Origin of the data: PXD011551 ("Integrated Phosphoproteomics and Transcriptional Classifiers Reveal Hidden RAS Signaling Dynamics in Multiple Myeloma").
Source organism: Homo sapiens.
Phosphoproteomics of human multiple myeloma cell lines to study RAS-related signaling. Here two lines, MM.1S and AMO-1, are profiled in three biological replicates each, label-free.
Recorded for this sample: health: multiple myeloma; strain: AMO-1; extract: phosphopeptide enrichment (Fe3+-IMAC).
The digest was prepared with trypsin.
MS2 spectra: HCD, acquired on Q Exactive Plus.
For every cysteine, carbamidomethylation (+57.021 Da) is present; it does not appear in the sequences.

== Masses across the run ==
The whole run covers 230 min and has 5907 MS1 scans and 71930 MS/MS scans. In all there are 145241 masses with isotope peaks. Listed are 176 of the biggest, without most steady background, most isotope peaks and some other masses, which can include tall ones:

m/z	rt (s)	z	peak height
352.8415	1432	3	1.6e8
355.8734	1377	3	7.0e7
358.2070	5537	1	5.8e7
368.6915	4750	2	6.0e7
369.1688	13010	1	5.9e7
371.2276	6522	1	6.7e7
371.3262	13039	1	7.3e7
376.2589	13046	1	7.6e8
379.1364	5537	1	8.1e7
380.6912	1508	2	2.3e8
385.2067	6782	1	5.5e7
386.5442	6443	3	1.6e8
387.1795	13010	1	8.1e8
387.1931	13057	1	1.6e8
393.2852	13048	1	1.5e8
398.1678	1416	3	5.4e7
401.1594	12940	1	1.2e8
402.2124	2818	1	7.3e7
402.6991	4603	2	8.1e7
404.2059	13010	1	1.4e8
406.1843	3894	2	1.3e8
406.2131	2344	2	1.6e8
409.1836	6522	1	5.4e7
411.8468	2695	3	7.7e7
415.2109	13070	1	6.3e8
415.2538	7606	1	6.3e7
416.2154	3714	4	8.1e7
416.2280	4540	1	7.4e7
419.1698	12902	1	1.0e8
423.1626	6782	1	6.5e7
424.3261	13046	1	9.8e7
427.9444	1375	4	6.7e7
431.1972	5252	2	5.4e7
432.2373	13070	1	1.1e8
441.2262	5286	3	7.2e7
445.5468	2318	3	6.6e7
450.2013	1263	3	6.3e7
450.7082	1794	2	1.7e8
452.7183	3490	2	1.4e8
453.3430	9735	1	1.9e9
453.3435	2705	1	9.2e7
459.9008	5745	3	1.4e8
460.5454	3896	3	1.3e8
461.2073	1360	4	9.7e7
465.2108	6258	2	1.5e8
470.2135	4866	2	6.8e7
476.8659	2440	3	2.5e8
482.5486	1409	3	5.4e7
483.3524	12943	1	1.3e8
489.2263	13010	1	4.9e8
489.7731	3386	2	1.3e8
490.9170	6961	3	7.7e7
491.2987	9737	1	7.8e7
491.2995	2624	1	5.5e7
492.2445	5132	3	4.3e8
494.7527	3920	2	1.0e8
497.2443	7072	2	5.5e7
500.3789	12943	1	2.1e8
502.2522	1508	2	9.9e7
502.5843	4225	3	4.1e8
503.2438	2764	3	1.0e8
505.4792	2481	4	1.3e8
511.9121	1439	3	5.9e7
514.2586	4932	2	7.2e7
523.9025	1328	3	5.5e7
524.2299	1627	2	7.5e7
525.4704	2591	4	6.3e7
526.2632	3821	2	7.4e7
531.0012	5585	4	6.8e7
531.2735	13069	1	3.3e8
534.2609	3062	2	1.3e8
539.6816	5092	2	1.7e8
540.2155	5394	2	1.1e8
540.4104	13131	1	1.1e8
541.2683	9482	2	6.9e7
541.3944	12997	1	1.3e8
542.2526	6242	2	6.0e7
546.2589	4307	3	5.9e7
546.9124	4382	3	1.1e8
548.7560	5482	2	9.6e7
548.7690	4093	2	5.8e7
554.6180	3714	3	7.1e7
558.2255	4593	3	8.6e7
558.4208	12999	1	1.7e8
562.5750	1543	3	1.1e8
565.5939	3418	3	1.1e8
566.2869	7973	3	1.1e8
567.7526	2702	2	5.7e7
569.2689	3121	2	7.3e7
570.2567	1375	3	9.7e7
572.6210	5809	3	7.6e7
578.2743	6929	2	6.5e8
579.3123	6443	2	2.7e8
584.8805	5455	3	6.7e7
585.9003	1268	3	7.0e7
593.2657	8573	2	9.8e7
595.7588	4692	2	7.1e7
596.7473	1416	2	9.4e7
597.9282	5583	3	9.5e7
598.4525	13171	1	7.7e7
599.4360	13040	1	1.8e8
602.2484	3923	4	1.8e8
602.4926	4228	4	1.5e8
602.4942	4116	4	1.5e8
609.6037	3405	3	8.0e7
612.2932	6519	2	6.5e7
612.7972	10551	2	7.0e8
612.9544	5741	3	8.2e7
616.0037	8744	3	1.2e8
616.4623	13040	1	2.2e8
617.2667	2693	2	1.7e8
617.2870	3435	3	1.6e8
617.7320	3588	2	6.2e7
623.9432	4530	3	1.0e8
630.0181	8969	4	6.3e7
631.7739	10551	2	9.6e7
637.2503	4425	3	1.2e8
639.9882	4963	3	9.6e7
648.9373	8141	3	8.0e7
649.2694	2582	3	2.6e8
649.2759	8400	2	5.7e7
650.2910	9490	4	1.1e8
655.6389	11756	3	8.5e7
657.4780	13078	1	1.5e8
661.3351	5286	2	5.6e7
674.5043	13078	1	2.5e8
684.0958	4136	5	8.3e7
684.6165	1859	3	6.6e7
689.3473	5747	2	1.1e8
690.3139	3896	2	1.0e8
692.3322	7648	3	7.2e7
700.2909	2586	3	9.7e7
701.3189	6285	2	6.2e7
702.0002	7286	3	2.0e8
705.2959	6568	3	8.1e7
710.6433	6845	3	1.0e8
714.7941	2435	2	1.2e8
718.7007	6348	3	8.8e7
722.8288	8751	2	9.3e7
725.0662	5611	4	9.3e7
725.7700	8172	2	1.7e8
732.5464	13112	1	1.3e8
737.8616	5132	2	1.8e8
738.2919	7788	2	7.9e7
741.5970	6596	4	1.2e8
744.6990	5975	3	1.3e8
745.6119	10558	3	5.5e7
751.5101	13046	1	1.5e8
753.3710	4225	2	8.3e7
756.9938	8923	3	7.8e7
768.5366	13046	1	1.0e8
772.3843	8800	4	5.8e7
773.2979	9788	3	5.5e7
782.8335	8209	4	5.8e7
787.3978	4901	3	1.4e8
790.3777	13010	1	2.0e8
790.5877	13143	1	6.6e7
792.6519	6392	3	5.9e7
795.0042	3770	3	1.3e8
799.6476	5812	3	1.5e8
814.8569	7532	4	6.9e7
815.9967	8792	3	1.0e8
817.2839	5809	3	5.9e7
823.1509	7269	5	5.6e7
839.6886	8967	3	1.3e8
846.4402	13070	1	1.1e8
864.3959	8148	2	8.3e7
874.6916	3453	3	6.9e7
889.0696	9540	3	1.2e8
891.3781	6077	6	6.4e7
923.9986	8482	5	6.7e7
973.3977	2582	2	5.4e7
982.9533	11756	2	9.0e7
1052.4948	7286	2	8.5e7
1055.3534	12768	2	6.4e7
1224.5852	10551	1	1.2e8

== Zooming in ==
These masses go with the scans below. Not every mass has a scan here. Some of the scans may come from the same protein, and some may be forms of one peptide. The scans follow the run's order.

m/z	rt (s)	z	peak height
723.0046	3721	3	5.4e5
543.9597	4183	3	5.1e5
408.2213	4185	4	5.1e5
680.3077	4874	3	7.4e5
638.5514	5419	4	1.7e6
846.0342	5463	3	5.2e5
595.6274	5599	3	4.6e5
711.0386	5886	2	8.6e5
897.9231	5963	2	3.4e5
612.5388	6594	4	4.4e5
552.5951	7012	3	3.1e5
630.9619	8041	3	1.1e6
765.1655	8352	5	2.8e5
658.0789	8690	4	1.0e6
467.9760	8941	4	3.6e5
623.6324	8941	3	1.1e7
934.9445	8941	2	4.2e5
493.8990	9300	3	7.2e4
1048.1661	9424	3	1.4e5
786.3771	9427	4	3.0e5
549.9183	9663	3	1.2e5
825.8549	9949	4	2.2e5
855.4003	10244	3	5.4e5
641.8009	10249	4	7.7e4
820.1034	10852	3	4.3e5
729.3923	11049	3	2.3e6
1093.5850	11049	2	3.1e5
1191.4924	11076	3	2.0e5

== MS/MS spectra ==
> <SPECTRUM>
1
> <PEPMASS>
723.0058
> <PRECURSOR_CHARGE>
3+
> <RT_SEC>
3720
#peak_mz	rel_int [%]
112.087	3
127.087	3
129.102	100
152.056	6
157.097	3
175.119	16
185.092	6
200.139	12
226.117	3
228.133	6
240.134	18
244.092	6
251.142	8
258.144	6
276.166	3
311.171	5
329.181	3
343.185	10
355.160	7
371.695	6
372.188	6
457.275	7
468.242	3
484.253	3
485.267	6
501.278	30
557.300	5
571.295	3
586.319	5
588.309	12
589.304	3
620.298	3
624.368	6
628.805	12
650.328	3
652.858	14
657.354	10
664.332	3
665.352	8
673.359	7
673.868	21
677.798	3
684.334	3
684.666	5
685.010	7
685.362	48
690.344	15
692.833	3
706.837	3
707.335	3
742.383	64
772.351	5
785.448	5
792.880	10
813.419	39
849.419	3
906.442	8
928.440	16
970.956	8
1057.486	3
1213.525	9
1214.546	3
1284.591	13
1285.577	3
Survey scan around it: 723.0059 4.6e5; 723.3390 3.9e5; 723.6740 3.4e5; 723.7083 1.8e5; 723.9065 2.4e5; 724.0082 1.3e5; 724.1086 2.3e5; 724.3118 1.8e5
Ions assigned: 742.383: y7 | 685.362: y6 | 813.419: y8 | 501.278: y4 | 240.134: b2-H2O | 928.440: y9 | 175.119: y1 | 690.344: prec-H3PO4+++ | 1284.591: y13-H3PO4 | 628.805: b12-H3PO4++ | 588.309: y5 | 200.139: internal AK | 657.354: b6 | 792.880: y16-H3PO4++ | 343.185: y6++ | 906.442: y18-H3PO4++ | 251.142: y4++ | 457.275: a4 | 355.160: b3-NH3 | 485.267: b4 | 185.092: internal PS | 228.133: internal NI | 244.092: internal EN | 372.188: b3 | 258.144: b2 | 371.695: y7++ | 586.319: b5 | 785.448: b7 | 849.419: y17-H3PO4++ | 484.253: y4-NH3 | 157.097: internal PS-CO | 677.798: b12++ | 329.181: b6++ | 1057.486: y10 | 112.087: R-NH3 immonium | 707.335: y14-H3PO4++ isotope | 276.166: y2 | 664.332: b13-H3PO4++ | 468.242: b4-NH3 | 226.117: internal PQ | 692.833: b14-H3PO4++ | 706.837: y14-H3PO4++
Match: KENITAKAS[+79.9663]SEDAGPSPQTR - 55% / KENITAKASS[+79.9663]EDAGPSPQTR - 40%
The site of the modification is ambiguous.

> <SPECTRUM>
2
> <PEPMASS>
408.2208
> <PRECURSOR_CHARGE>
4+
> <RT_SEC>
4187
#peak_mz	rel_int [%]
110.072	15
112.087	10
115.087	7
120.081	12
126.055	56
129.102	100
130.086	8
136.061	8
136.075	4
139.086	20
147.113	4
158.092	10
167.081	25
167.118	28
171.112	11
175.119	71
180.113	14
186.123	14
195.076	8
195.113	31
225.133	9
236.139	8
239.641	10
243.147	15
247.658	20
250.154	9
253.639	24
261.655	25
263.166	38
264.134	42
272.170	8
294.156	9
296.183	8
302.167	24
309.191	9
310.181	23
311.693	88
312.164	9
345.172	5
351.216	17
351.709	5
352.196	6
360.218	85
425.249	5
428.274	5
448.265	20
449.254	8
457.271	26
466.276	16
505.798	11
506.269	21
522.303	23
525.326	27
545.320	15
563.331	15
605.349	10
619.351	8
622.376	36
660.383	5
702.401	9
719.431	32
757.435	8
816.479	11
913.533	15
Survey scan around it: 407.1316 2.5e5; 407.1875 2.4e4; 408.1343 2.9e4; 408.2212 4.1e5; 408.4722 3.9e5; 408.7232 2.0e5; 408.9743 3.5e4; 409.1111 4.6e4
Ions assigned: 311.693: y5++ | 360.218: y6++ | 175.119: y1 | 263.166: y4++ | 622.376: y5 | 719.431: y6 | 195.113: internal PP | 167.118: internal PP-CO | 525.326: y4 | 457.271: y8++ | 261.655: b6-H3PO4++ | 310.181: b7-H3PO4++ | 522.303: b6-H3PO4 | 506.269: y14+++ | 448.265: internal PPPR | 351.216: internal PPR | 545.320: internal PPPPR | 913.533: y8 | 243.147: internal GGK | 186.123: internal GK | 816.479: y7 | 171.112: b2 | 505.798: y9++ | 605.349: y5-NH3 | 158.092: y1-NH3 | 112.087: R-NH3 immonium | 702.401: y6-NH3 | 619.351: b7-H3PO4 | 428.274: y3 | 425.249: b5-H3PO4 | 351.709: y6-NH3++
Match: LGGKS[+79.9663]PPPPPPPPRR - 99%

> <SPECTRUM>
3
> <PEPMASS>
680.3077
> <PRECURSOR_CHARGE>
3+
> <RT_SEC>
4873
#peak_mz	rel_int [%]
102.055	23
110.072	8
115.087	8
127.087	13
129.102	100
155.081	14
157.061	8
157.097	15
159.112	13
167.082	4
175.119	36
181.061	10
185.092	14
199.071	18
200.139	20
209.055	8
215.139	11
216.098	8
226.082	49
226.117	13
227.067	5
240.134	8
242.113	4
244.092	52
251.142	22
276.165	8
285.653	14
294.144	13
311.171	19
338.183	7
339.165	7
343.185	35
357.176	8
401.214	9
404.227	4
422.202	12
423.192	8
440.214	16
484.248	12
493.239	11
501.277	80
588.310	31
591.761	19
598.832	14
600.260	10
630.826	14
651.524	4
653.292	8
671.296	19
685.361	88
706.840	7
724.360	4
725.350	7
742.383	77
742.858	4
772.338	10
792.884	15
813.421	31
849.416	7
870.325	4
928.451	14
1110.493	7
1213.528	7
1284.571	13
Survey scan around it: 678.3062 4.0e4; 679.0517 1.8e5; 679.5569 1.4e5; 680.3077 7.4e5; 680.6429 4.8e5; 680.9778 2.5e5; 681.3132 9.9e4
Ions assigned: 685.361: y6 | 501.277: y4 | 742.383: y7 | 244.092: b2 | 226.082: b2-H2O | 175.119: y1 | 343.185: y6++ | 813.421: y8 | 588.310: y5 | 102.055: a1 | 251.142: y4++ | 200.139: internal AK | 440.214: b4-H2O | 792.884: y16-H3PO4++ | 157.097: internal PS-CO | 285.653: y5-H2O++ | 185.092: internal PS | 928.451: y9 | 155.081: internal GP | 226.117: internal PQ | 1284.571: y13-H3PO4 | 127.087: internal GP-CO | 484.248: y4-NH3 | 215.139: internal IT | 216.098: a2 | 357.176: b3 | 276.165: y2 | 706.840: y14-H3PO4++ | 339.165: b3-H2O | 725.350: y7-NH3 | 227.067: b2-NH3 | 167.082: internal PS-H2O | 242.113: internal GPS | 404.227: y3
Match: ENITAKAS[+79.9663]SEDAGPSPQTR - 55% / ENITAKASS[+79.9663]EDAGPSPQTR - 40%
The site of the modification is ambiguous.

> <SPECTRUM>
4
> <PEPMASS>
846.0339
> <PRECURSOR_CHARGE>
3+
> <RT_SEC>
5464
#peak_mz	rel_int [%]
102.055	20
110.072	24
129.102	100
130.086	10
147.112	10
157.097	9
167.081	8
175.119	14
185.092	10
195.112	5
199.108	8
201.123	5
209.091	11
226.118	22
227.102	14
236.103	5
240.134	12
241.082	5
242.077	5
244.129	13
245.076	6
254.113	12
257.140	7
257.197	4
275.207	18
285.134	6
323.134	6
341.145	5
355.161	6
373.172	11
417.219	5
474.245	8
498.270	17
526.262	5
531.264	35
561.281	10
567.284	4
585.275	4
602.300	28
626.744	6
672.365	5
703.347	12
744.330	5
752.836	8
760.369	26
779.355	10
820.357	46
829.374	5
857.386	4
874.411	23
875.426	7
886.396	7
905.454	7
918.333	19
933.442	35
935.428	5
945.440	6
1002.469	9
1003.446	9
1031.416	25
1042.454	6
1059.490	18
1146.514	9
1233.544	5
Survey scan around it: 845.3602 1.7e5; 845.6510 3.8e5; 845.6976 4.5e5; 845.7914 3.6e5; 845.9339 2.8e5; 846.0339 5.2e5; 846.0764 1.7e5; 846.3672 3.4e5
Ions assigned: 820.357: b8-H3PO4 | 531.264: y7 | 933.442: b9-H3PO4 | 602.300: y8 | 760.369: y10 | 1031.416: b9 | 874.411: y11 | 918.333: b8 | 1059.490: y14 | 175.119: y1 | 703.347: y9 | 373.172: internal GSDL | 561.281: b5-H3PO4 | 185.092: internal PS | 1002.469: y13 | 157.097: internal PS-CO | 1146.514: y15 | 474.245: y6 | 752.836: y19++ | 167.081: internal PS-H2O | 1042.454: y14-NH3 | 945.440: y12 | 1233.544: y16 | 417.219: y5 | 744.330: y19-NH3++ | 857.386: y11-NH3 | 585.275: y8-NH3
Match: TRAYS[+79.9663]GSDLPSSSSGGANGTAGGGGGAR with an M+1 precursor - 55% / TRAYSGS[+79.9663]DLPSSSSGGANGTAGGGGGAR with an M+1 precursor - 25% / T[+79.9663]RAYSGSDLPSSSSGGANGTAGGGGGAR with an M+1 precursor - 15%
The site of the modification is ambiguous.

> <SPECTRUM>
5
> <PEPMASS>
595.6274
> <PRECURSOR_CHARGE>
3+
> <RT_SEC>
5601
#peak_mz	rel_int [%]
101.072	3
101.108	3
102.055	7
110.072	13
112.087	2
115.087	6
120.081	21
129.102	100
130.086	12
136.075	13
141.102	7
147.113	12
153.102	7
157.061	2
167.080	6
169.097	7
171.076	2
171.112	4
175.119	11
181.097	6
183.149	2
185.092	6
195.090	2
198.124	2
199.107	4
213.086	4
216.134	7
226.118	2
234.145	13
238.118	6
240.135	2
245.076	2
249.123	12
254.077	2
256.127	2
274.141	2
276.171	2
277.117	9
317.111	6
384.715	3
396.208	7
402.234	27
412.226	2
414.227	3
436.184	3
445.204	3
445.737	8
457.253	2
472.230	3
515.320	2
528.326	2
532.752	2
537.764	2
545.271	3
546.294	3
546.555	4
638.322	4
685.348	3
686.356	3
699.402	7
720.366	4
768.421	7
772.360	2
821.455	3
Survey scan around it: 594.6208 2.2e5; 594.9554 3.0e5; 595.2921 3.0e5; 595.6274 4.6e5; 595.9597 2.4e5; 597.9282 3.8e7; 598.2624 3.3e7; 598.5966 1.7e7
Ions assigned: 129.102: y1-H2O | 402.234: y4 | 120.081: F immonium | 234.145: y2 | 147.113: y1 | 130.086: y1-NH3 | 216.134: b2 | 768.421: y8-H3PO4 | 699.402: y7 | 317.111: internal SGGD | 199.107: b2-NH3 | 720.366: b7 | 101.108: a1 | 384.715: y8-H3PO4++ | 445.204: b5 | 256.127: b3-NH3 | 198.124: b2-H2O | 515.320: y5 | 532.752: y10++
Match: KSGGDFKPTS[+79.9663]PSLPASK with an M+1 precursor - 95%

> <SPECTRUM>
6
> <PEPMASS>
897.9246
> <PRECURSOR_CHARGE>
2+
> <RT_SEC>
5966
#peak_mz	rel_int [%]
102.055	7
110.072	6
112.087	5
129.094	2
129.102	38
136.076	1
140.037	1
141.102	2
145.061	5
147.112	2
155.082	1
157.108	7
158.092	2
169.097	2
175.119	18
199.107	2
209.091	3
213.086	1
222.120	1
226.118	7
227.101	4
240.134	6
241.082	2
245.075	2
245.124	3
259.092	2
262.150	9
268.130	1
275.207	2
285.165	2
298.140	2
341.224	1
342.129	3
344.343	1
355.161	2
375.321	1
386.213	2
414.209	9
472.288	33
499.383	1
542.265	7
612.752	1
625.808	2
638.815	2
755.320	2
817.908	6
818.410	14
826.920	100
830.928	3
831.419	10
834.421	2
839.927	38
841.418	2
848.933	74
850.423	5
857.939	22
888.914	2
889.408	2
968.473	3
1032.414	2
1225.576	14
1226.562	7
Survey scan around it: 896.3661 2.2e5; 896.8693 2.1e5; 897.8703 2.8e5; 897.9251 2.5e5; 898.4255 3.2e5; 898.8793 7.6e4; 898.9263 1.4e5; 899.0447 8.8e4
Ions assigned: 848.933: prec-H3PO4++ | 472.288: y4 | 175.119: y1 | 1225.576: b11-H3PO4 | 414.209: b3 | 262.150: y2 | 102.055: E immonium | 542.265: b4 | 157.108: y1-H2O | 112.087: R-NH3 immonium | 968.473: b8 | 245.124: y2-NH3 | 889.408: prec-NH3++ | 285.165: b2 | 355.161: internal EQP | 158.092: y1-NH3 | 888.914: prec-H2O++ | 386.213: a3
Match: RQEQPSIESTS[+79.9663]PISR - 65% / RQEQPSIES[+79.9663]TSPISR - 30% / RQEQPSIEST[+79.9663]SPISR - 5%
The site of the modification is ambiguous.

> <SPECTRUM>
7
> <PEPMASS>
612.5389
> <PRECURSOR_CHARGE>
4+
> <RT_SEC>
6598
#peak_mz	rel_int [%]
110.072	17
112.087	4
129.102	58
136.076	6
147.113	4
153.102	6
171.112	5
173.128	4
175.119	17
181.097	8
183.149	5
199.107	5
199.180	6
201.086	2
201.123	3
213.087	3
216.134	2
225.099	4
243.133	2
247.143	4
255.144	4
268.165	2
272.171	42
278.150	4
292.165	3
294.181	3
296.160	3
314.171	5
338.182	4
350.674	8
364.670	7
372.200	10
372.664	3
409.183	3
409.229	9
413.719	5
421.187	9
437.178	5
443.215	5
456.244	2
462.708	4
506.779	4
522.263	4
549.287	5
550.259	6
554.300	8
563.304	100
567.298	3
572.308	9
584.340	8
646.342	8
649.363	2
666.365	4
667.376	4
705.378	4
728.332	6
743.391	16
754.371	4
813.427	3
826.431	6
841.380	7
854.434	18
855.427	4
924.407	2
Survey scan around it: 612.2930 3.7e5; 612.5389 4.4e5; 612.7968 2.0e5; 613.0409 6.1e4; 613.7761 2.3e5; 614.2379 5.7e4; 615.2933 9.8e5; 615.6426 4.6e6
Ions assigned: 110.072: H immonium | 175.119: y1 | 743.391: y7-H3PO4 | 372.200: y7-H3PO4++ | 421.187: y7++ | 409.229: y3 | 584.340: internal PTLGSK | 646.342: y6-H3PO4 | 364.670: b6++ | 841.380: y7 | 136.076: Y immonium | 728.332: b6 | 550.259: internal PDSHL | 437.178: internal PDSH | 549.287: y5-H3PO4 | 754.371: y14-H3PO4++ | 462.708: y8-H3PO4++ | 112.087: R-NH3 immonium | 338.182: internal SHL | 292.165: b2 | 372.664: y6++ | 924.407: y8-H3PO4 | 456.244: internal PTLGS
Match: KYPDSHLPTLGSKT[+79.9663]PPAS[+79.9663]PHR with an M+1 precursor - 85%

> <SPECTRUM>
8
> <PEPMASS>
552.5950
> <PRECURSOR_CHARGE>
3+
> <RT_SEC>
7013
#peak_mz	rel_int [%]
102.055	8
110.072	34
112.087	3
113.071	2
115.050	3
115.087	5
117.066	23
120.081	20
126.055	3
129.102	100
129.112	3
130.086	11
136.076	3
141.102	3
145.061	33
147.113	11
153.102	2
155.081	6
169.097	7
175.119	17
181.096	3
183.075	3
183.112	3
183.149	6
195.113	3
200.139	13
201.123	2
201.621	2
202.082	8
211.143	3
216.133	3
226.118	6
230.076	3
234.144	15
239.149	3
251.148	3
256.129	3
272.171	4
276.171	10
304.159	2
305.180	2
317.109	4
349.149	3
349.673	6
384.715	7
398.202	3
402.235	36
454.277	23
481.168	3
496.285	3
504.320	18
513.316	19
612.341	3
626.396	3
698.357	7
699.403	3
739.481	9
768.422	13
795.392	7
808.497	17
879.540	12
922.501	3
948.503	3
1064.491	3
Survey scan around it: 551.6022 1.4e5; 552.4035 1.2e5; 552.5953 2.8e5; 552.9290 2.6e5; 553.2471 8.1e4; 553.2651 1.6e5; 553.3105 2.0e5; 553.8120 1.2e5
Ions assigned: 129.102: y1-H2O | 402.235: y4 | 145.061: b2 | 117.066: a2 | 120.081: F immonium | 234.144: y2 | 768.422: y8-H3PO4 | 147.113: y1 | 130.086: y1-NH3 | 202.082: b3 | 384.715: y8-H3PO4++ | 317.109: b4 | 256.129: internal PAS | 230.076: internal GGD | 216.133: y2-H2O | 699.403: y7 | 1064.491: y10 | 201.621: y4++ | 305.180: y3
Match: SGGDFKPTS[+79.9663]PSLPASK - 98%

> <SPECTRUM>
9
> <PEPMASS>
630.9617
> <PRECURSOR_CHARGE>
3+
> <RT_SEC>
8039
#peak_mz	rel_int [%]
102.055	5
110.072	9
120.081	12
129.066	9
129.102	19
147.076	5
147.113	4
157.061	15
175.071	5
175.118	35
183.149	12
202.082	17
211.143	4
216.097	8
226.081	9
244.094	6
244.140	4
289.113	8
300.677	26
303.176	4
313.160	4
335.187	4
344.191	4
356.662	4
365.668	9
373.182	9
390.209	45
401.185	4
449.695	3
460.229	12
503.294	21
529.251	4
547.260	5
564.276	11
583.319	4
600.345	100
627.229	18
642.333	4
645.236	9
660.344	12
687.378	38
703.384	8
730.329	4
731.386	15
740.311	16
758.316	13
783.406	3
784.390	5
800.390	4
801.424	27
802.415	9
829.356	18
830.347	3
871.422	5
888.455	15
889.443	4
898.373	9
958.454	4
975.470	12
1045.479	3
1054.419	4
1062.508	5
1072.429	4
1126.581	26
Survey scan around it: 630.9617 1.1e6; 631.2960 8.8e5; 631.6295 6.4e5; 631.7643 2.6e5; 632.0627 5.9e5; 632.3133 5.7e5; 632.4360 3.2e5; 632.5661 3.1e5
Ions assigned: 600.345: y5 | 390.209: y3 | 687.378: y6 | 175.118: y1 | 801.424: y7 | 300.677: y5++ | 503.294: y4 | 829.356: b7 | 627.229: b5-H2O | 202.082: internal SN | 740.311: b6-H2O | 157.061: internal SS-H2O | 731.386: b7-H3PO4 | 888.455: y8 | 758.316: b6 | 120.081: F immonium | 460.229: b4-H3PO4 | 975.470: y9 | 660.344: b6-H3PO4 | 183.149: internal PI-CO | 645.236: b5 | 373.182: y3-NH3 | 898.373: b8-H2O | 289.113: internal SSN | 216.097: internal SQ | 784.390: y7-NH3 | 175.071: internal SS | 147.076: internal SS-CO | 547.260: b5-H3PO4 | 871.422: y8-NH3 | 1062.508: y10 | 583.319: y5-NH3 | 335.187: y6-H2O++ | 244.140: b2 | 211.143: internal PI | 344.191: y6++ | 313.160: b3-H3PO4 | 958.454: y9-NH3 | 1072.429: b10-H2O | 730.329: a6 | 303.176: y2 | 1045.479: y10-NH3 | 783.406: y7-H2O | 449.695: b8-H2O++
Match: SRS[+79.9663]FSLASSSNSPISQR - 98%

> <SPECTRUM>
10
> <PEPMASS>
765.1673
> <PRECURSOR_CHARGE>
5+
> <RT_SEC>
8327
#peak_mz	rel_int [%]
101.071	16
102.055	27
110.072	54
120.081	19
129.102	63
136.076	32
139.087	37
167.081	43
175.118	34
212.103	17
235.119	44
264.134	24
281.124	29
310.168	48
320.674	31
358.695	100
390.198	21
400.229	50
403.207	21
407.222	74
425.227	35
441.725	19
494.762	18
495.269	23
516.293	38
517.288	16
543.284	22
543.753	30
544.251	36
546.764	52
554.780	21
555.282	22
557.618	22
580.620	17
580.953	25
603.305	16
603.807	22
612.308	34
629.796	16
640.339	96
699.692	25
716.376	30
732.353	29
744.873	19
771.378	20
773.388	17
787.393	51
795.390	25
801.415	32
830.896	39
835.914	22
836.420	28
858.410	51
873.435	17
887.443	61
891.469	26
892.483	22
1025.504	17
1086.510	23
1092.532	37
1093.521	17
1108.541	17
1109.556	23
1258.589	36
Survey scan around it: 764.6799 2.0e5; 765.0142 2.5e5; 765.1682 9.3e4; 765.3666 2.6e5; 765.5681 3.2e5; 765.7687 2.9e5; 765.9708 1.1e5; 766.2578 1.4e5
Ions assigned: 640.339: y6 | 887.443: b19++ | 110.072: H immonium | 546.764: y10++ | 787.393: y15++ | 858.410: y8 | 830.896: b18++ | 516.293: internal PPHAI | 1092.532: y10 | 1258.589: b14 | 175.118: y1 | 320.674: y6++ | 836.420: y16++ isotope | 795.390: b17++ | 495.269: internal PRPGS | 835.914: y16++ | 543.284: y5 | 557.618: y16+++ | 403.207: b9++ | 771.378: y7 | 212.103: internal GPG | 629.796: b14++
Match: GDGPGAPRPGSTAHPPHAIPNS[+79.9663]PPSTPVPHSMPPSPSR - 90%

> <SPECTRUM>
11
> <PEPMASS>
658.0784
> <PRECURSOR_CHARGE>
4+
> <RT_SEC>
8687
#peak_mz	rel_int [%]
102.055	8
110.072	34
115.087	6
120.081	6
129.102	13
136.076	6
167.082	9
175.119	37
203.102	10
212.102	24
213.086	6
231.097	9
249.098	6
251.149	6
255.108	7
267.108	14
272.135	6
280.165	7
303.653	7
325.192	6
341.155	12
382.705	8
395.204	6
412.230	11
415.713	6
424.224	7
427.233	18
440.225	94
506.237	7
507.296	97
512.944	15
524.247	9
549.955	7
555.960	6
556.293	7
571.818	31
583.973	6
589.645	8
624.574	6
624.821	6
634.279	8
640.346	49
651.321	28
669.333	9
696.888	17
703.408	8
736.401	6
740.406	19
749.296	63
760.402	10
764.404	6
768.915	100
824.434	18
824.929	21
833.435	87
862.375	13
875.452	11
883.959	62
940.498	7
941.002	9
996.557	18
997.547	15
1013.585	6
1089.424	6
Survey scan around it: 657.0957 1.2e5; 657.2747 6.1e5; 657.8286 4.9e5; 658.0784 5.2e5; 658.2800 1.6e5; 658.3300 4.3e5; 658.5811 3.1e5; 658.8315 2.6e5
Ions assigned: 768.915: y14++ | 507.296: y9++ | 440.225: b4-H3PO4 | 833.435: y15++ | 749.296: b6 | 883.959: y16++ | 640.346: y11++ | 175.119: y1 | 110.072: H immonium | 571.818: y10++ | 651.321: b6-H3PO4 | 212.102: internal PN | 824.929: y15-NH3++ | 740.406: y13++ | 427.233: y11+++ | 824.434: y15-H2O++ | 996.557: y9-NH3 | 696.888: y12++ | 512.944: y14+++ | 267.108: internal HE | 862.375: b7 | 341.155: b3-H3PO4 | 875.452: y16-NH3++ | 760.402: y14-NH3++ | 203.102: internal TE-CO | 231.097: internal TE | 941.002: y17++ isotope | 589.645: y16+++ | 102.055: E immonium | 382.705: b7-H3PO4++ | 703.408: y6 | 556.293: y15+++ isotope | 940.498: y17++ | 255.108: b2-NH3 | 395.204: internal GSLH | 272.135: b2 | 249.098: internal HE-H2O | 764.404: b7-H3PO4 | 555.960: y15+++ | 213.086: internal TE-H2O | 1013.585: y9 | 251.149: internal LH
Match: DRS[+79.9663]VPNLTEGSLHEPGRQSVTLR with an M+1 precursor - 99%

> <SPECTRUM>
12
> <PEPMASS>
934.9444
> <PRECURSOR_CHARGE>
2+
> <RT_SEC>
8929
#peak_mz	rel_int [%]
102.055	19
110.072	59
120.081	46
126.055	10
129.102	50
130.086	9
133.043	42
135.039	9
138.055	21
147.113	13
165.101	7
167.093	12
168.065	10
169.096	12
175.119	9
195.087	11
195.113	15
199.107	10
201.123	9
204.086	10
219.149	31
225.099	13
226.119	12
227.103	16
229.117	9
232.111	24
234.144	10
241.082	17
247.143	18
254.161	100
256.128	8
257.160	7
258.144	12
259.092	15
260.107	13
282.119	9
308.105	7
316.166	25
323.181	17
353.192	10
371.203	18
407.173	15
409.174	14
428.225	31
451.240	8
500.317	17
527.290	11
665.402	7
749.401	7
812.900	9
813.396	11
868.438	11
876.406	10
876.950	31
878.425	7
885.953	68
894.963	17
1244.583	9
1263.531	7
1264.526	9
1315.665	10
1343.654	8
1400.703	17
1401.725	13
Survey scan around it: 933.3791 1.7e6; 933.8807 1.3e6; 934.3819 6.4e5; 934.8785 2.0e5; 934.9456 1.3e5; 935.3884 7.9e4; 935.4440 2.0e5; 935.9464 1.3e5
Ions assigned: 254.161: b2 | 885.953: prec-H3PO4++ | 110.072: H immonium | 129.102: y1-H2O | 120.081: F immonium | 428.225: y4 | 371.203: y3 | 1400.703: b13-H3PO4 | 323.181: b3-H3PO4 | 147.113: y1 | 813.396: b15-H3PO4++ isotope | 527.290: y5 | 234.144: y2 | 353.192: y3-H2O | 130.086: y1-NH3 | 282.119: internal GHS | 812.900: b15-H3PO4++ | 451.240: b4-H3PO4 | 749.401: b7-H3PO4
Match: RPS[+79.9663]QNAISFFNVGHSK - 98%

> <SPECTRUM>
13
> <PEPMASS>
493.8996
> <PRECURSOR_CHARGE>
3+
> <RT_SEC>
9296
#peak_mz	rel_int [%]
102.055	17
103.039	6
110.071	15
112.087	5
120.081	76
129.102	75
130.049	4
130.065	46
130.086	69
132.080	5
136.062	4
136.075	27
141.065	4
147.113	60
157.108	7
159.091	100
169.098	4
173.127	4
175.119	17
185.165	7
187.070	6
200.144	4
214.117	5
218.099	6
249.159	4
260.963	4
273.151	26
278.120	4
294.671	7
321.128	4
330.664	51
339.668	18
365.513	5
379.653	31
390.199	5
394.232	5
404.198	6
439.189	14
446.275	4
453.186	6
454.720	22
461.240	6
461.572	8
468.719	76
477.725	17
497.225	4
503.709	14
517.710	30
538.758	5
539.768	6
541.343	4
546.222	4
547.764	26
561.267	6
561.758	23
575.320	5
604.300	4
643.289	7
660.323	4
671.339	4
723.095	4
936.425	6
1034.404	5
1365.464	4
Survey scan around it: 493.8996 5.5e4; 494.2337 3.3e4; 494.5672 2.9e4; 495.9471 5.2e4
Ions assigned: 159.091: W immonium | 468.719: b7-H3PO4++ | 120.081: F immonium | 129.102: y1-H2O | 130.086: y1-NH3 | 147.113: y1 | 330.664: b5-H3PO4++ | 379.653: b5++ | 517.710: b7++ | 136.075: Y immonium | 273.151: b4-H3PO4++ | 561.758: b8-H3PO4++ | 102.055: E immonium | 461.572: prec-H3PO4+++ isotope | 157.108: b2++ | 404.198: b6-H3PO4++ | 936.425: b7-H3PO4 | 461.240: prec-H3PO4+++ | 453.186: b6++ | 112.087: R-NH3 immonium | 575.320: y4 | 1034.404: b7 | 446.275: y3 | 660.323: b5-H3PO4
Match: RRYS[+79.9663]DFEWLK - 99%

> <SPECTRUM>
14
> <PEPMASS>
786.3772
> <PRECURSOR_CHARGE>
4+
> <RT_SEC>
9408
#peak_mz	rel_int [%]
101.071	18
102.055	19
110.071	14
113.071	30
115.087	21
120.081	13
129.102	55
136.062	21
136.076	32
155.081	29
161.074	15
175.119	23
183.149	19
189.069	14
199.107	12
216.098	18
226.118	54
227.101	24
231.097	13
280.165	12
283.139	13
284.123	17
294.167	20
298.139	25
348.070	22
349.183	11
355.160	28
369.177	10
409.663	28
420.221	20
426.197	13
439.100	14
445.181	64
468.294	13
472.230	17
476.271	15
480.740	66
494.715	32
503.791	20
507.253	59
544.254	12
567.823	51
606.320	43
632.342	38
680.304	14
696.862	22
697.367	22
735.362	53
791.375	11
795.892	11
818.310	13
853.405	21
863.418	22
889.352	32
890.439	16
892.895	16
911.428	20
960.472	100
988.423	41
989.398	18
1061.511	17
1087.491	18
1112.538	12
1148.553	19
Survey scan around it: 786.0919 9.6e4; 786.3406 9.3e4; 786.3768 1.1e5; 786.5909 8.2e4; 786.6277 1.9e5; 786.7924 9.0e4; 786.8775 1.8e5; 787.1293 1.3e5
Ions assigned: 960.472: y9 | 480.740: y9++ | 445.181: b7++ | 507.253: y5 | 226.118: internal PQ | 735.362: y7 | 606.320: y6 | 988.423: b8 | 494.715: b8++ | 889.352: b7 | 155.081: internal GP | 355.160: internal PQE | 409.663: b6++ | 298.139: internal PEA | 227.101: internal PE | 863.418: y8 | 294.167: b2 | 420.221: y4 | 102.055: E immonium | 1148.553: y11 | 216.098: internal SQ | 1087.491: b9 | 101.071: Q immonium | 472.230: y9-NH3++ | 284.123: internal GPE | 1061.511: y10 | 890.439: b8-H3PO4 | 892.895: b17++ | 476.271: b4-H3PO4 | 680.304: b12++ | 110.071: H immonium | 283.139: internal QGP | 426.197: internal PEAAG | 818.310: b6 | 544.254: b9++ | 199.107: internal TP | 791.375: b7-H3PO4 | 349.183: y3 | 369.177: internal PEAA
Match: RHT[+79.9663]VEDAVVSQGPEAAGPLSTPQEVSASRS - 99%

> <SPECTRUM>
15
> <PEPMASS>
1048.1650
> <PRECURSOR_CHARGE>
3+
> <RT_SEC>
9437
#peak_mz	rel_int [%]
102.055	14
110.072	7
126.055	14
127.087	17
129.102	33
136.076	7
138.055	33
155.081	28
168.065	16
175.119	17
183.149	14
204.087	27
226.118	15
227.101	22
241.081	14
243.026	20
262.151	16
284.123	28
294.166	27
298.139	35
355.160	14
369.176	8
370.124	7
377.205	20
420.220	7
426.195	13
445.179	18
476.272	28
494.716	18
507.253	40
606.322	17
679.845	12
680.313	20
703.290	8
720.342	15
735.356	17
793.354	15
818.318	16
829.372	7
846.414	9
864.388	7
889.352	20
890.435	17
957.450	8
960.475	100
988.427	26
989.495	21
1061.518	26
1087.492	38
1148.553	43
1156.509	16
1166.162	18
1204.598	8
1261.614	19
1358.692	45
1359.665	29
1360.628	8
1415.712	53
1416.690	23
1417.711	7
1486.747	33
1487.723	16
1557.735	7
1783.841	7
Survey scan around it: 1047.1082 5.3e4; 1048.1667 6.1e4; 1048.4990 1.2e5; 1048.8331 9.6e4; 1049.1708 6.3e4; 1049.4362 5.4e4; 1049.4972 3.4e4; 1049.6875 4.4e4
Same neutral mass as scan 14, in a different charge state and at about the same time. Recurring here: scan 14's b12++, y4, y5, y6, y7, y9, y10 and y11.
Ions assigned: 960.475: y9 | 1415.712: y14 | 1358.692: y13 | 1148.553: y11 | 507.253: y5 | 1087.492: b9 | 298.139: internal PEA | 1486.747: y15 | 284.123: internal GPE | 155.081: internal GP | 476.272: b4-H3PO4 | 294.166: b2 | 988.427: b8 | 1061.518: y10 | 227.101: internal PE | 377.205: b3-H3PO4 | 889.352: b7 | 680.313: b12++ | 445.179: b7++ | 494.716: b8++ | 890.435: b8-H3PO4 | 127.087: internal GP-CO | 606.322: y6 | 735.356: y7 | 262.151: y2 | 1156.509: b10-H2O | 818.318: b6 | 1487.723: b14-H3PO4 | 226.118: internal PQ | 720.342: b6-H3PO4 | 793.354: b14++ | 355.160: internal PQE | 102.055: E immonium | 426.195: internal PEAAG | 679.845: y13++ | 1204.598: b11-H3PO4 | 369.176: internal PEAA | 703.290: b5 | 420.220: y4 | 864.388: b16++ | 110.072: H immonium
Match: RHT[+79.9663]VEDAVVSQGPEAAGPLSTPQEVSASRS - 99%

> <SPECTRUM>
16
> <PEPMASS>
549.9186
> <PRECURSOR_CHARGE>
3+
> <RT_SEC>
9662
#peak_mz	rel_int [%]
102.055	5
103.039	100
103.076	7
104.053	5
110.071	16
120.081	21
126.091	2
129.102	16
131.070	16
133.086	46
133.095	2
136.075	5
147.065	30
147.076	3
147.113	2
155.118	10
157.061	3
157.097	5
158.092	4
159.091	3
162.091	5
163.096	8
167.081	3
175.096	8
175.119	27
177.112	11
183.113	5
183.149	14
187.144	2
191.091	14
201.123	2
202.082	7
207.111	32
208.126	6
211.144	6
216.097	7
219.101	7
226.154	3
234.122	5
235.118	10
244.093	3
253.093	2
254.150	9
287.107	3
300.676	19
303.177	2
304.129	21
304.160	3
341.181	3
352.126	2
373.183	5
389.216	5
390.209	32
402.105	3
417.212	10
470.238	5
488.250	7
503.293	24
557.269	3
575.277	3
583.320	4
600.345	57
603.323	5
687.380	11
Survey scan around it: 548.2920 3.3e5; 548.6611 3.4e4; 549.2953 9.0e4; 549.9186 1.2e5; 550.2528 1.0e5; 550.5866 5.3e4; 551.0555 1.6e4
Ions assigned: 600.345: y5 | 207.111: a2 | 390.209: y3 | 175.119: y1 | 503.293: y4 | 120.081: F immonium | 304.129: b3-H3PO4 | 300.676: y5++ | 687.380: y6 | 417.212: b4-H3PO4 | 488.250: y9++ | 373.183: y3-NH3 | 583.320: y5-NH3 | 158.092: y1-NH3 | 402.105: b3 | 575.277: b6-H3PO4 | 303.177: y2 | 352.126: internal S[+79.9663]LA
Match: SFS[+79.9663]LASSSNSPISQR - 35% / S[+79.9663]FSLASSSNSPISQR - 30% / SFSLASS[+79.9663]SNSPISQR - 15% / SFSLASSS[+79.9663]NSPISQR - 10%
The site of the modification is ambiguous.

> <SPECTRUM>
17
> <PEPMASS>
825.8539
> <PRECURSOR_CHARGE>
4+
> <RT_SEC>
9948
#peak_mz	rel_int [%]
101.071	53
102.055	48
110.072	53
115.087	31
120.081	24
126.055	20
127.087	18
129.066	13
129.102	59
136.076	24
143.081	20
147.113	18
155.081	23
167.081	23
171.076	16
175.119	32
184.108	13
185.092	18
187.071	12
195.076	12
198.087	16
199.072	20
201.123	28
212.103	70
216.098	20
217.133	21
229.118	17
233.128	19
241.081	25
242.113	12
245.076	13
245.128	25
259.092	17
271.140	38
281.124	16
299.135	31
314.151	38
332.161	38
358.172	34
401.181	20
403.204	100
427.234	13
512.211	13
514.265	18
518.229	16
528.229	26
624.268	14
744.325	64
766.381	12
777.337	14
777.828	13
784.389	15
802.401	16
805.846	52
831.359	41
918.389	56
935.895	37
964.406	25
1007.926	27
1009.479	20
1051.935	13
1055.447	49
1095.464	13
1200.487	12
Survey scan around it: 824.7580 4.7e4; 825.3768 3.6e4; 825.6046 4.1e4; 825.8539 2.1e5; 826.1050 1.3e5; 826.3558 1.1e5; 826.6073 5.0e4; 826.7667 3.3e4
Ions assigned: 403.204: y5 | 212.103: internal PN | 744.325: y8 | 918.389: y10 | 101.071: Q immonium | 110.072: H immonium | 805.846: y17-H3PO4++ | 1055.447: y11 | 102.055: E immonium | 831.359: y9 | 314.151: internal SPF-H2O | 271.140: b3 | 332.161: internal SPF | 935.895: y19-H3PO4++ | 358.172: b4 | 175.119: y1 | 299.135: internal PNS | 115.087: a2 | 201.123: internal SI | 1007.926: y21-H3PO4++ | 528.229: y11++ | 245.128: internal PF | 964.406: y20-H3PO4++ | 136.076: Y immonium | 120.081: F immonium | 167.081: internal SP-H2O | 155.081: internal GP | 217.133: internal PF-CO | 143.081: b2 | 216.098: internal QS | 127.087: internal GP-CO | 185.092: internal SP | 281.124: internal PNS-H2O | 518.229: y6 | 802.401: b8 | 198.087: internal QS-H2O | 784.389: b8-H2O | 777.337: y16-H3PO4++ | 245.076: internal ED | 184.108: internal PN-CO | 242.113: internal SGP
Match: AAQSPFSIPNSSSGPYGS[+79.9663]QDSVHSSPEDGGGGR with an M+1 precursor - 75% / AAQSPFSIPNSSSGPYGSQDS[+79.9663]VHSSPEDGGGGR with an M+1 precursor - 25%
The site of the modification is ambiguous.

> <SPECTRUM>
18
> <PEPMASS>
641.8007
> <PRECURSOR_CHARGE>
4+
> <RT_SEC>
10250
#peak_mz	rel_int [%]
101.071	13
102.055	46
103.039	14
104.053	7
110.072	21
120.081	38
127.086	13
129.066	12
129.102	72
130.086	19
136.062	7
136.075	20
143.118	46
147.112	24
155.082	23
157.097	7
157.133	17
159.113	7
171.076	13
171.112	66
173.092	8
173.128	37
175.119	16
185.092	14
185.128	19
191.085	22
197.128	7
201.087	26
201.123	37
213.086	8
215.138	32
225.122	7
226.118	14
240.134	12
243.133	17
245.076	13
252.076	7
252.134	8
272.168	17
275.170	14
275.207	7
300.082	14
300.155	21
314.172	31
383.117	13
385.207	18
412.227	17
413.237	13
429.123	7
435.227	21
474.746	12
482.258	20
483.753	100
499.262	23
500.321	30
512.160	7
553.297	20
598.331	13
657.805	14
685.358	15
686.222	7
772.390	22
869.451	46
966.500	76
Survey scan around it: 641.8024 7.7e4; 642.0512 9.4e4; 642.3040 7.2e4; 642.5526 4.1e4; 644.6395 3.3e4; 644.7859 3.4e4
Ions assigned: 483.753: y10++ | 966.500: y10 | 129.102: y1-H2O | 171.112: b2 | 102.055: E immonium | 143.118: a2 | 869.451: y9 | 201.123: y2-NH3 | 215.138: internal EL-CO | 314.172: internal AEL | 201.087: internal AE | 147.112: y1 | 499.262: y5 | 772.390: y8 | 435.227: y9++ | 300.155: b3 | 110.072: H immonium | 130.086: y1-NH3 | 185.128: internal LA | 385.207: internal AELA | 157.133: internal LA-CO | 412.227: y4 | 243.133: internal EL | 685.358: y7 | 275.170: y3 | 185.092: internal PS | 101.071: internal GA-CO | 598.331: y6 | 245.076: internal DE | 413.237: b4 | 129.066: internal GA | 474.746: y10-H2O++ | 173.092: internal AE-CO | 157.097: internal PS-CO | 225.122: internal EL-H2O
Match: VAELALS[+79.9663]LSSTSDDEPPSSVSHGAK - 40% / VAELALSLS[+79.9663]STSDDEPPSSVSHGAK - 20% / VAELALSLSS[+79.9663]TSDDEPPSSVSHGAK - 20% / VAELALSLSSTS[+79.9663]DDEPPSSVSHGAK - 10%
The site of the modification is ambiguous.

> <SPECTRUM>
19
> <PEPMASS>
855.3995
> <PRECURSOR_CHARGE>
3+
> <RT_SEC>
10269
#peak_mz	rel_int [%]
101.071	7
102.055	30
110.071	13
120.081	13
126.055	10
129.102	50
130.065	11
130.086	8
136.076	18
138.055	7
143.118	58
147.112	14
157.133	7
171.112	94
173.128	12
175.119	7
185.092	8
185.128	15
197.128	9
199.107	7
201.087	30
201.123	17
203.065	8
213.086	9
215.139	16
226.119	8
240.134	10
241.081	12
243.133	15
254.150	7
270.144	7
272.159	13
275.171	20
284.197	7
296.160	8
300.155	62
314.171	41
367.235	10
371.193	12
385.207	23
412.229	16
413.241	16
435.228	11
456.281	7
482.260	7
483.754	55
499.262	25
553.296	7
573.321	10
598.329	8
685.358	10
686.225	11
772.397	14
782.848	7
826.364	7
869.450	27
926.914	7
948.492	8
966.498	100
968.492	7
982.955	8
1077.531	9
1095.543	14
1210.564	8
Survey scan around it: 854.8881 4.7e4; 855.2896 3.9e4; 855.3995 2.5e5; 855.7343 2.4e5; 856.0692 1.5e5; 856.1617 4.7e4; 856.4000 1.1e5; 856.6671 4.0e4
Ions assigned: 966.498: y10 | 171.112: b2 | 300.155: b3 | 143.118: a2 | 483.754: y10++ | 129.102: y1-H2O | 314.171: internal AEL | 201.087: internal AE | 102.055: E immonium | 869.450: y9 | 499.262: y5 | 385.207: internal AELA | 275.171: y3 | 201.123: y2-NH3 | 412.229: y4 | 413.241: b4 | 215.139: internal EL-CO | 243.133: internal EL | 185.128: internal LA | 147.112: y1 | 1095.543: y11 | 772.397: y8 | 110.071: H immonium | 272.159: a3 | 371.193: internal PSSV | 435.228: y9++ | 685.358: y7 | 1077.531: y11-H2O | 948.492: y10-H2O | 1210.564: y12 | 203.065: internal SD | 130.086: y1-NH3 | 185.092: internal PS | 296.160: internal AEL-H2O | 598.329: y6 | 157.133: internal LA-CO
Match: VAELALS[+79.9663]LSSTSDDEPPSSVSHGAK - 20% / VAELALSLSSTS[+79.9663]DDEPPSSVSHGAK - 20% / VAELALSLS[+79.9663]STSDDEPPSSVSHGAK - 20% / VAELALSLSS[+79.9663]TSDDEPPSSVSHGAK - 20%
The site of the modification is ambiguous.

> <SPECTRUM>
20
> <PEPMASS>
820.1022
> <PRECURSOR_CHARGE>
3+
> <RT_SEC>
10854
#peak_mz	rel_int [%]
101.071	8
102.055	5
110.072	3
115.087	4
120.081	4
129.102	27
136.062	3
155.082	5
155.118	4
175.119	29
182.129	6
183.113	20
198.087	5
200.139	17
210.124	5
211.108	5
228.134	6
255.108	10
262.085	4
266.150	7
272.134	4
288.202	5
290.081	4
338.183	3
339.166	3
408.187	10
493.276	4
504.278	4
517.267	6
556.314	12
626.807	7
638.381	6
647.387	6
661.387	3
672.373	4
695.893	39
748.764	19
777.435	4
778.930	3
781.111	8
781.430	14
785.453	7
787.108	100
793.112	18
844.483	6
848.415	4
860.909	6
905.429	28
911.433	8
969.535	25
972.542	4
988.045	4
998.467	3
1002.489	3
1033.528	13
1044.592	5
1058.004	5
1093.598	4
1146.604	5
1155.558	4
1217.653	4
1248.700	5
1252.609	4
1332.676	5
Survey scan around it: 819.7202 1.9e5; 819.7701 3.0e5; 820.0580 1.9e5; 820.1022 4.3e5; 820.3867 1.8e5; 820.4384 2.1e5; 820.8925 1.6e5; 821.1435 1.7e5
Ions assigned: 787.108: prec-H3PO4+++ | 695.893: b13-H3PO4++ | 175.119: y1 | 969.535: y9 | 781.430: y21+++ | 556.314: b10++ | 255.108: b2-NH3 | 785.453: y7 | 844.483: y16-H3PO4++ | 1248.700: y12-H3PO4 | 1044.592: y20-H3PO4++ | 102.055: E immonium | 672.373: b6 | 272.134: b2 | 988.045: y19-H3PO4++ | 1093.598: y20++ | 661.387: b12++
Match: DRISSLPVSRPIS[+79.9663]PSPSAILER with an M+1 precursor - 90%

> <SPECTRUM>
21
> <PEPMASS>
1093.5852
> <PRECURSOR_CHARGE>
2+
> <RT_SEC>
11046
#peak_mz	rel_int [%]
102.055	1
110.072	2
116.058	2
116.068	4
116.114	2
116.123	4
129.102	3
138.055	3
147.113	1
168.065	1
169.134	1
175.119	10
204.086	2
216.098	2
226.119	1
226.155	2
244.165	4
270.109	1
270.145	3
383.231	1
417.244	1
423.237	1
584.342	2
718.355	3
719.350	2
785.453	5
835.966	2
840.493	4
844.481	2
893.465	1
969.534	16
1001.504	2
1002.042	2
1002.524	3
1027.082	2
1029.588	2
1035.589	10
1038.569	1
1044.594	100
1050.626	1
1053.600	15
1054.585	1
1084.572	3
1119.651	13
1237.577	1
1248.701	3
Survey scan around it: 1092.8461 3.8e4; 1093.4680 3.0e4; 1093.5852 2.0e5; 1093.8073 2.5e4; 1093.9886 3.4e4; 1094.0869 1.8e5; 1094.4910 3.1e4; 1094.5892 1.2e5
Ions assigned: 1044.594: prec-H3PO4++ | 969.534: y9 | 1119.651: b11-H3PO4 | 175.119: y1 | 785.453: y7 | 840.493: b8 | 1248.701: y12-H3PO4 | 1084.572: prec-H2O++ | 270.145: b3-H2O | 844.481: y16-H3PO4++ | 584.342: y5-NH3 | 1050.626: b10 | 102.055: E immonium | 417.244: y3 | 383.231: b4-H2O | 893.465: y16++
Match: ISSLPVSRPIS[+79.9663]PSPSAILER - 90%

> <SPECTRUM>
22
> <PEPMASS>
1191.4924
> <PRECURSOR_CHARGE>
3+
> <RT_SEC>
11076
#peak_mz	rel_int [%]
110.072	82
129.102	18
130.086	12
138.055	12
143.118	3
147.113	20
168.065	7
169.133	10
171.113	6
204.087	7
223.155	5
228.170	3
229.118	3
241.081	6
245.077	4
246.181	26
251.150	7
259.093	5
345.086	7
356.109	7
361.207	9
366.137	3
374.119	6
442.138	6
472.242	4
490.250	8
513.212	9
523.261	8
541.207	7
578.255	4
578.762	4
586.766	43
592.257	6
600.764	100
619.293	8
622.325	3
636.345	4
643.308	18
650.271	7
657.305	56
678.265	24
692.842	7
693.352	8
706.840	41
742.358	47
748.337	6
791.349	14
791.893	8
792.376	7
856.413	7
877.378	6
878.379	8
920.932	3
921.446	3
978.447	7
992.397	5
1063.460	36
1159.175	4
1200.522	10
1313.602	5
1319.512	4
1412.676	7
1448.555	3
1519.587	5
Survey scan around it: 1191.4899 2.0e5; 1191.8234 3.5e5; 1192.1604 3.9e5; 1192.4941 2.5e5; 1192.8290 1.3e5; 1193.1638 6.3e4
Ions assigned: none made
Match: no peptide assigned

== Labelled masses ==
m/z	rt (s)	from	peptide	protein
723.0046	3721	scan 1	KENITAKAS[+79.9663]SEDAGPSPQTR (site uncertain)	KIAA1217
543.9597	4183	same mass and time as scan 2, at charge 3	LGGKS[+79.9663]PPPPPPPPRR	KIAA1217
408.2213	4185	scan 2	LGGKS[+79.9663]PPPPPPPPRR	KIAA1217
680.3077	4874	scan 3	ENITAKAS[+79.9663]SEDAGPSPQTR (site uncertain)	KIAA1217
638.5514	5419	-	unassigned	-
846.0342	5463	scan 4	TRAYS[+79.9663]GSDLPSSSSGGANGTAGGGGGAR with an M+1 precursor (site uncertain)	ZNRF2
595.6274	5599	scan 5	KSGGDFKPTS[+79.9663]PSLPASK with an M+1 precursor	KIAA1217
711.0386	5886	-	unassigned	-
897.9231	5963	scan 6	RQEQPSIESTS[+79.9663]PISR (site uncertain)	KIAA1217
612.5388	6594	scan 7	KYPDSHLPTLGSKT[+79.9663]PPAS[+79.9663]PHR with an M+1 precursor	KIAA1217
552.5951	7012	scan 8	SGGDFKPTS[+79.9663]PSLPASK	KIAA1217
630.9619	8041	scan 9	SRS[+79.9663]FSLASSSNSPISQR	OSBPL11
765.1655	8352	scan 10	GDGPGAPRPGSTAHPPHAIPNS[+79.9663]PPSTPVPHSMPPSPSR	KIAA1217
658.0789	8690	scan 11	DRS[+79.9663]VPNLTEGSLHEPGRQSVTLR with an M+1 precursor	ANKRD27
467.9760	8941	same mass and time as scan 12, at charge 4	RPS[+79.9663]QNAISFFNVGHSK	OSBPL11
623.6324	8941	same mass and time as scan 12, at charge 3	RPS[+79.9663]QNAISFFNVGHSK	OSBPL11
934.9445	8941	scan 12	RPS[+79.9663]QNAISFFNVGHSK	OSBPL11
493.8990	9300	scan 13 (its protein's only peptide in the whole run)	RRYS[+79.9663]DFEWLK	SNX12 (rests on one peptide)
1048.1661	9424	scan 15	RHT[+79.9663]VEDAVVSQGPEAAGPLSTPQEVSASRS	ANKRD27
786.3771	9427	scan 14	RHT[+79.9663]VEDAVVSQGPEAAGPLSTPQEVSASRS	ANKRD27
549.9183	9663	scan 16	SFS[+79.9663]LASSSNSPISQR (site uncertain)	OSBPL11
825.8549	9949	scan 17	AAQSPFSIPNSSSGPYGS[+79.9663]QDSVHSSPEDGGGGR with an M+1 precursor (site uncertain)	ZNRF2
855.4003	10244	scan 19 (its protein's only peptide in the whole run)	VAELALS[+79.9663]LSSTSDDEPPSSVSHGAK (site uncertain)	CMTR1 (rests on one peptide)
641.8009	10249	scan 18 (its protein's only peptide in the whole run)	VAELALS[+79.9663]LSSTSDDEPPSSVSHGAK (site uncertain)	CMTR1 (rests on one peptide)
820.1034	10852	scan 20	DRISSLPVSRPIS[+79.9663]PSPSAILER with an M+1 precursor	KIAA1217
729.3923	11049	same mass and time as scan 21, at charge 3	ISSLPVSRPIS[+79.9663]PSPSAILER	KIAA1217
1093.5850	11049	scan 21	ISSLPVSRPIS[+79.9663]PSPSAILER	KIAA1217
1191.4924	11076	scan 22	unassigned	-

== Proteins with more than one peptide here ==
- Scans 1, 2, 3, 5, 6, 7, 8, 10, 20 and 21: 10 peptides of Sickle tail protein homolog (KIAA1217, Q5T5P2). These scans cover residues 292-329, 349-370, 457-477, 1040-1054, 1076-1095, 1640-1654 and 1785-1801 of its 1943 residues.
- Scans 4 and 17: 2 peptides of E3 ubiquitin-protein ligase ZNRF2 (ZNRF2, Q8NHG8). These scans cover residues 15-42 and 96-128 of its 242 residues.
- Scans 9, 12 and 16: 3 peptides of Oxysterol-binding protein-related protein 11 (OSBPL11, Q9BXB4). These scans cover residues 170-202 of its 747 residues.
- Scans 11, 14 and 15: 2 peptides of Ankyrin repeat domain-containing protein 27 (ANKRD27, Q96NW4). These scans cover residues 960-982 and 1021-1050 of its 1050 residues.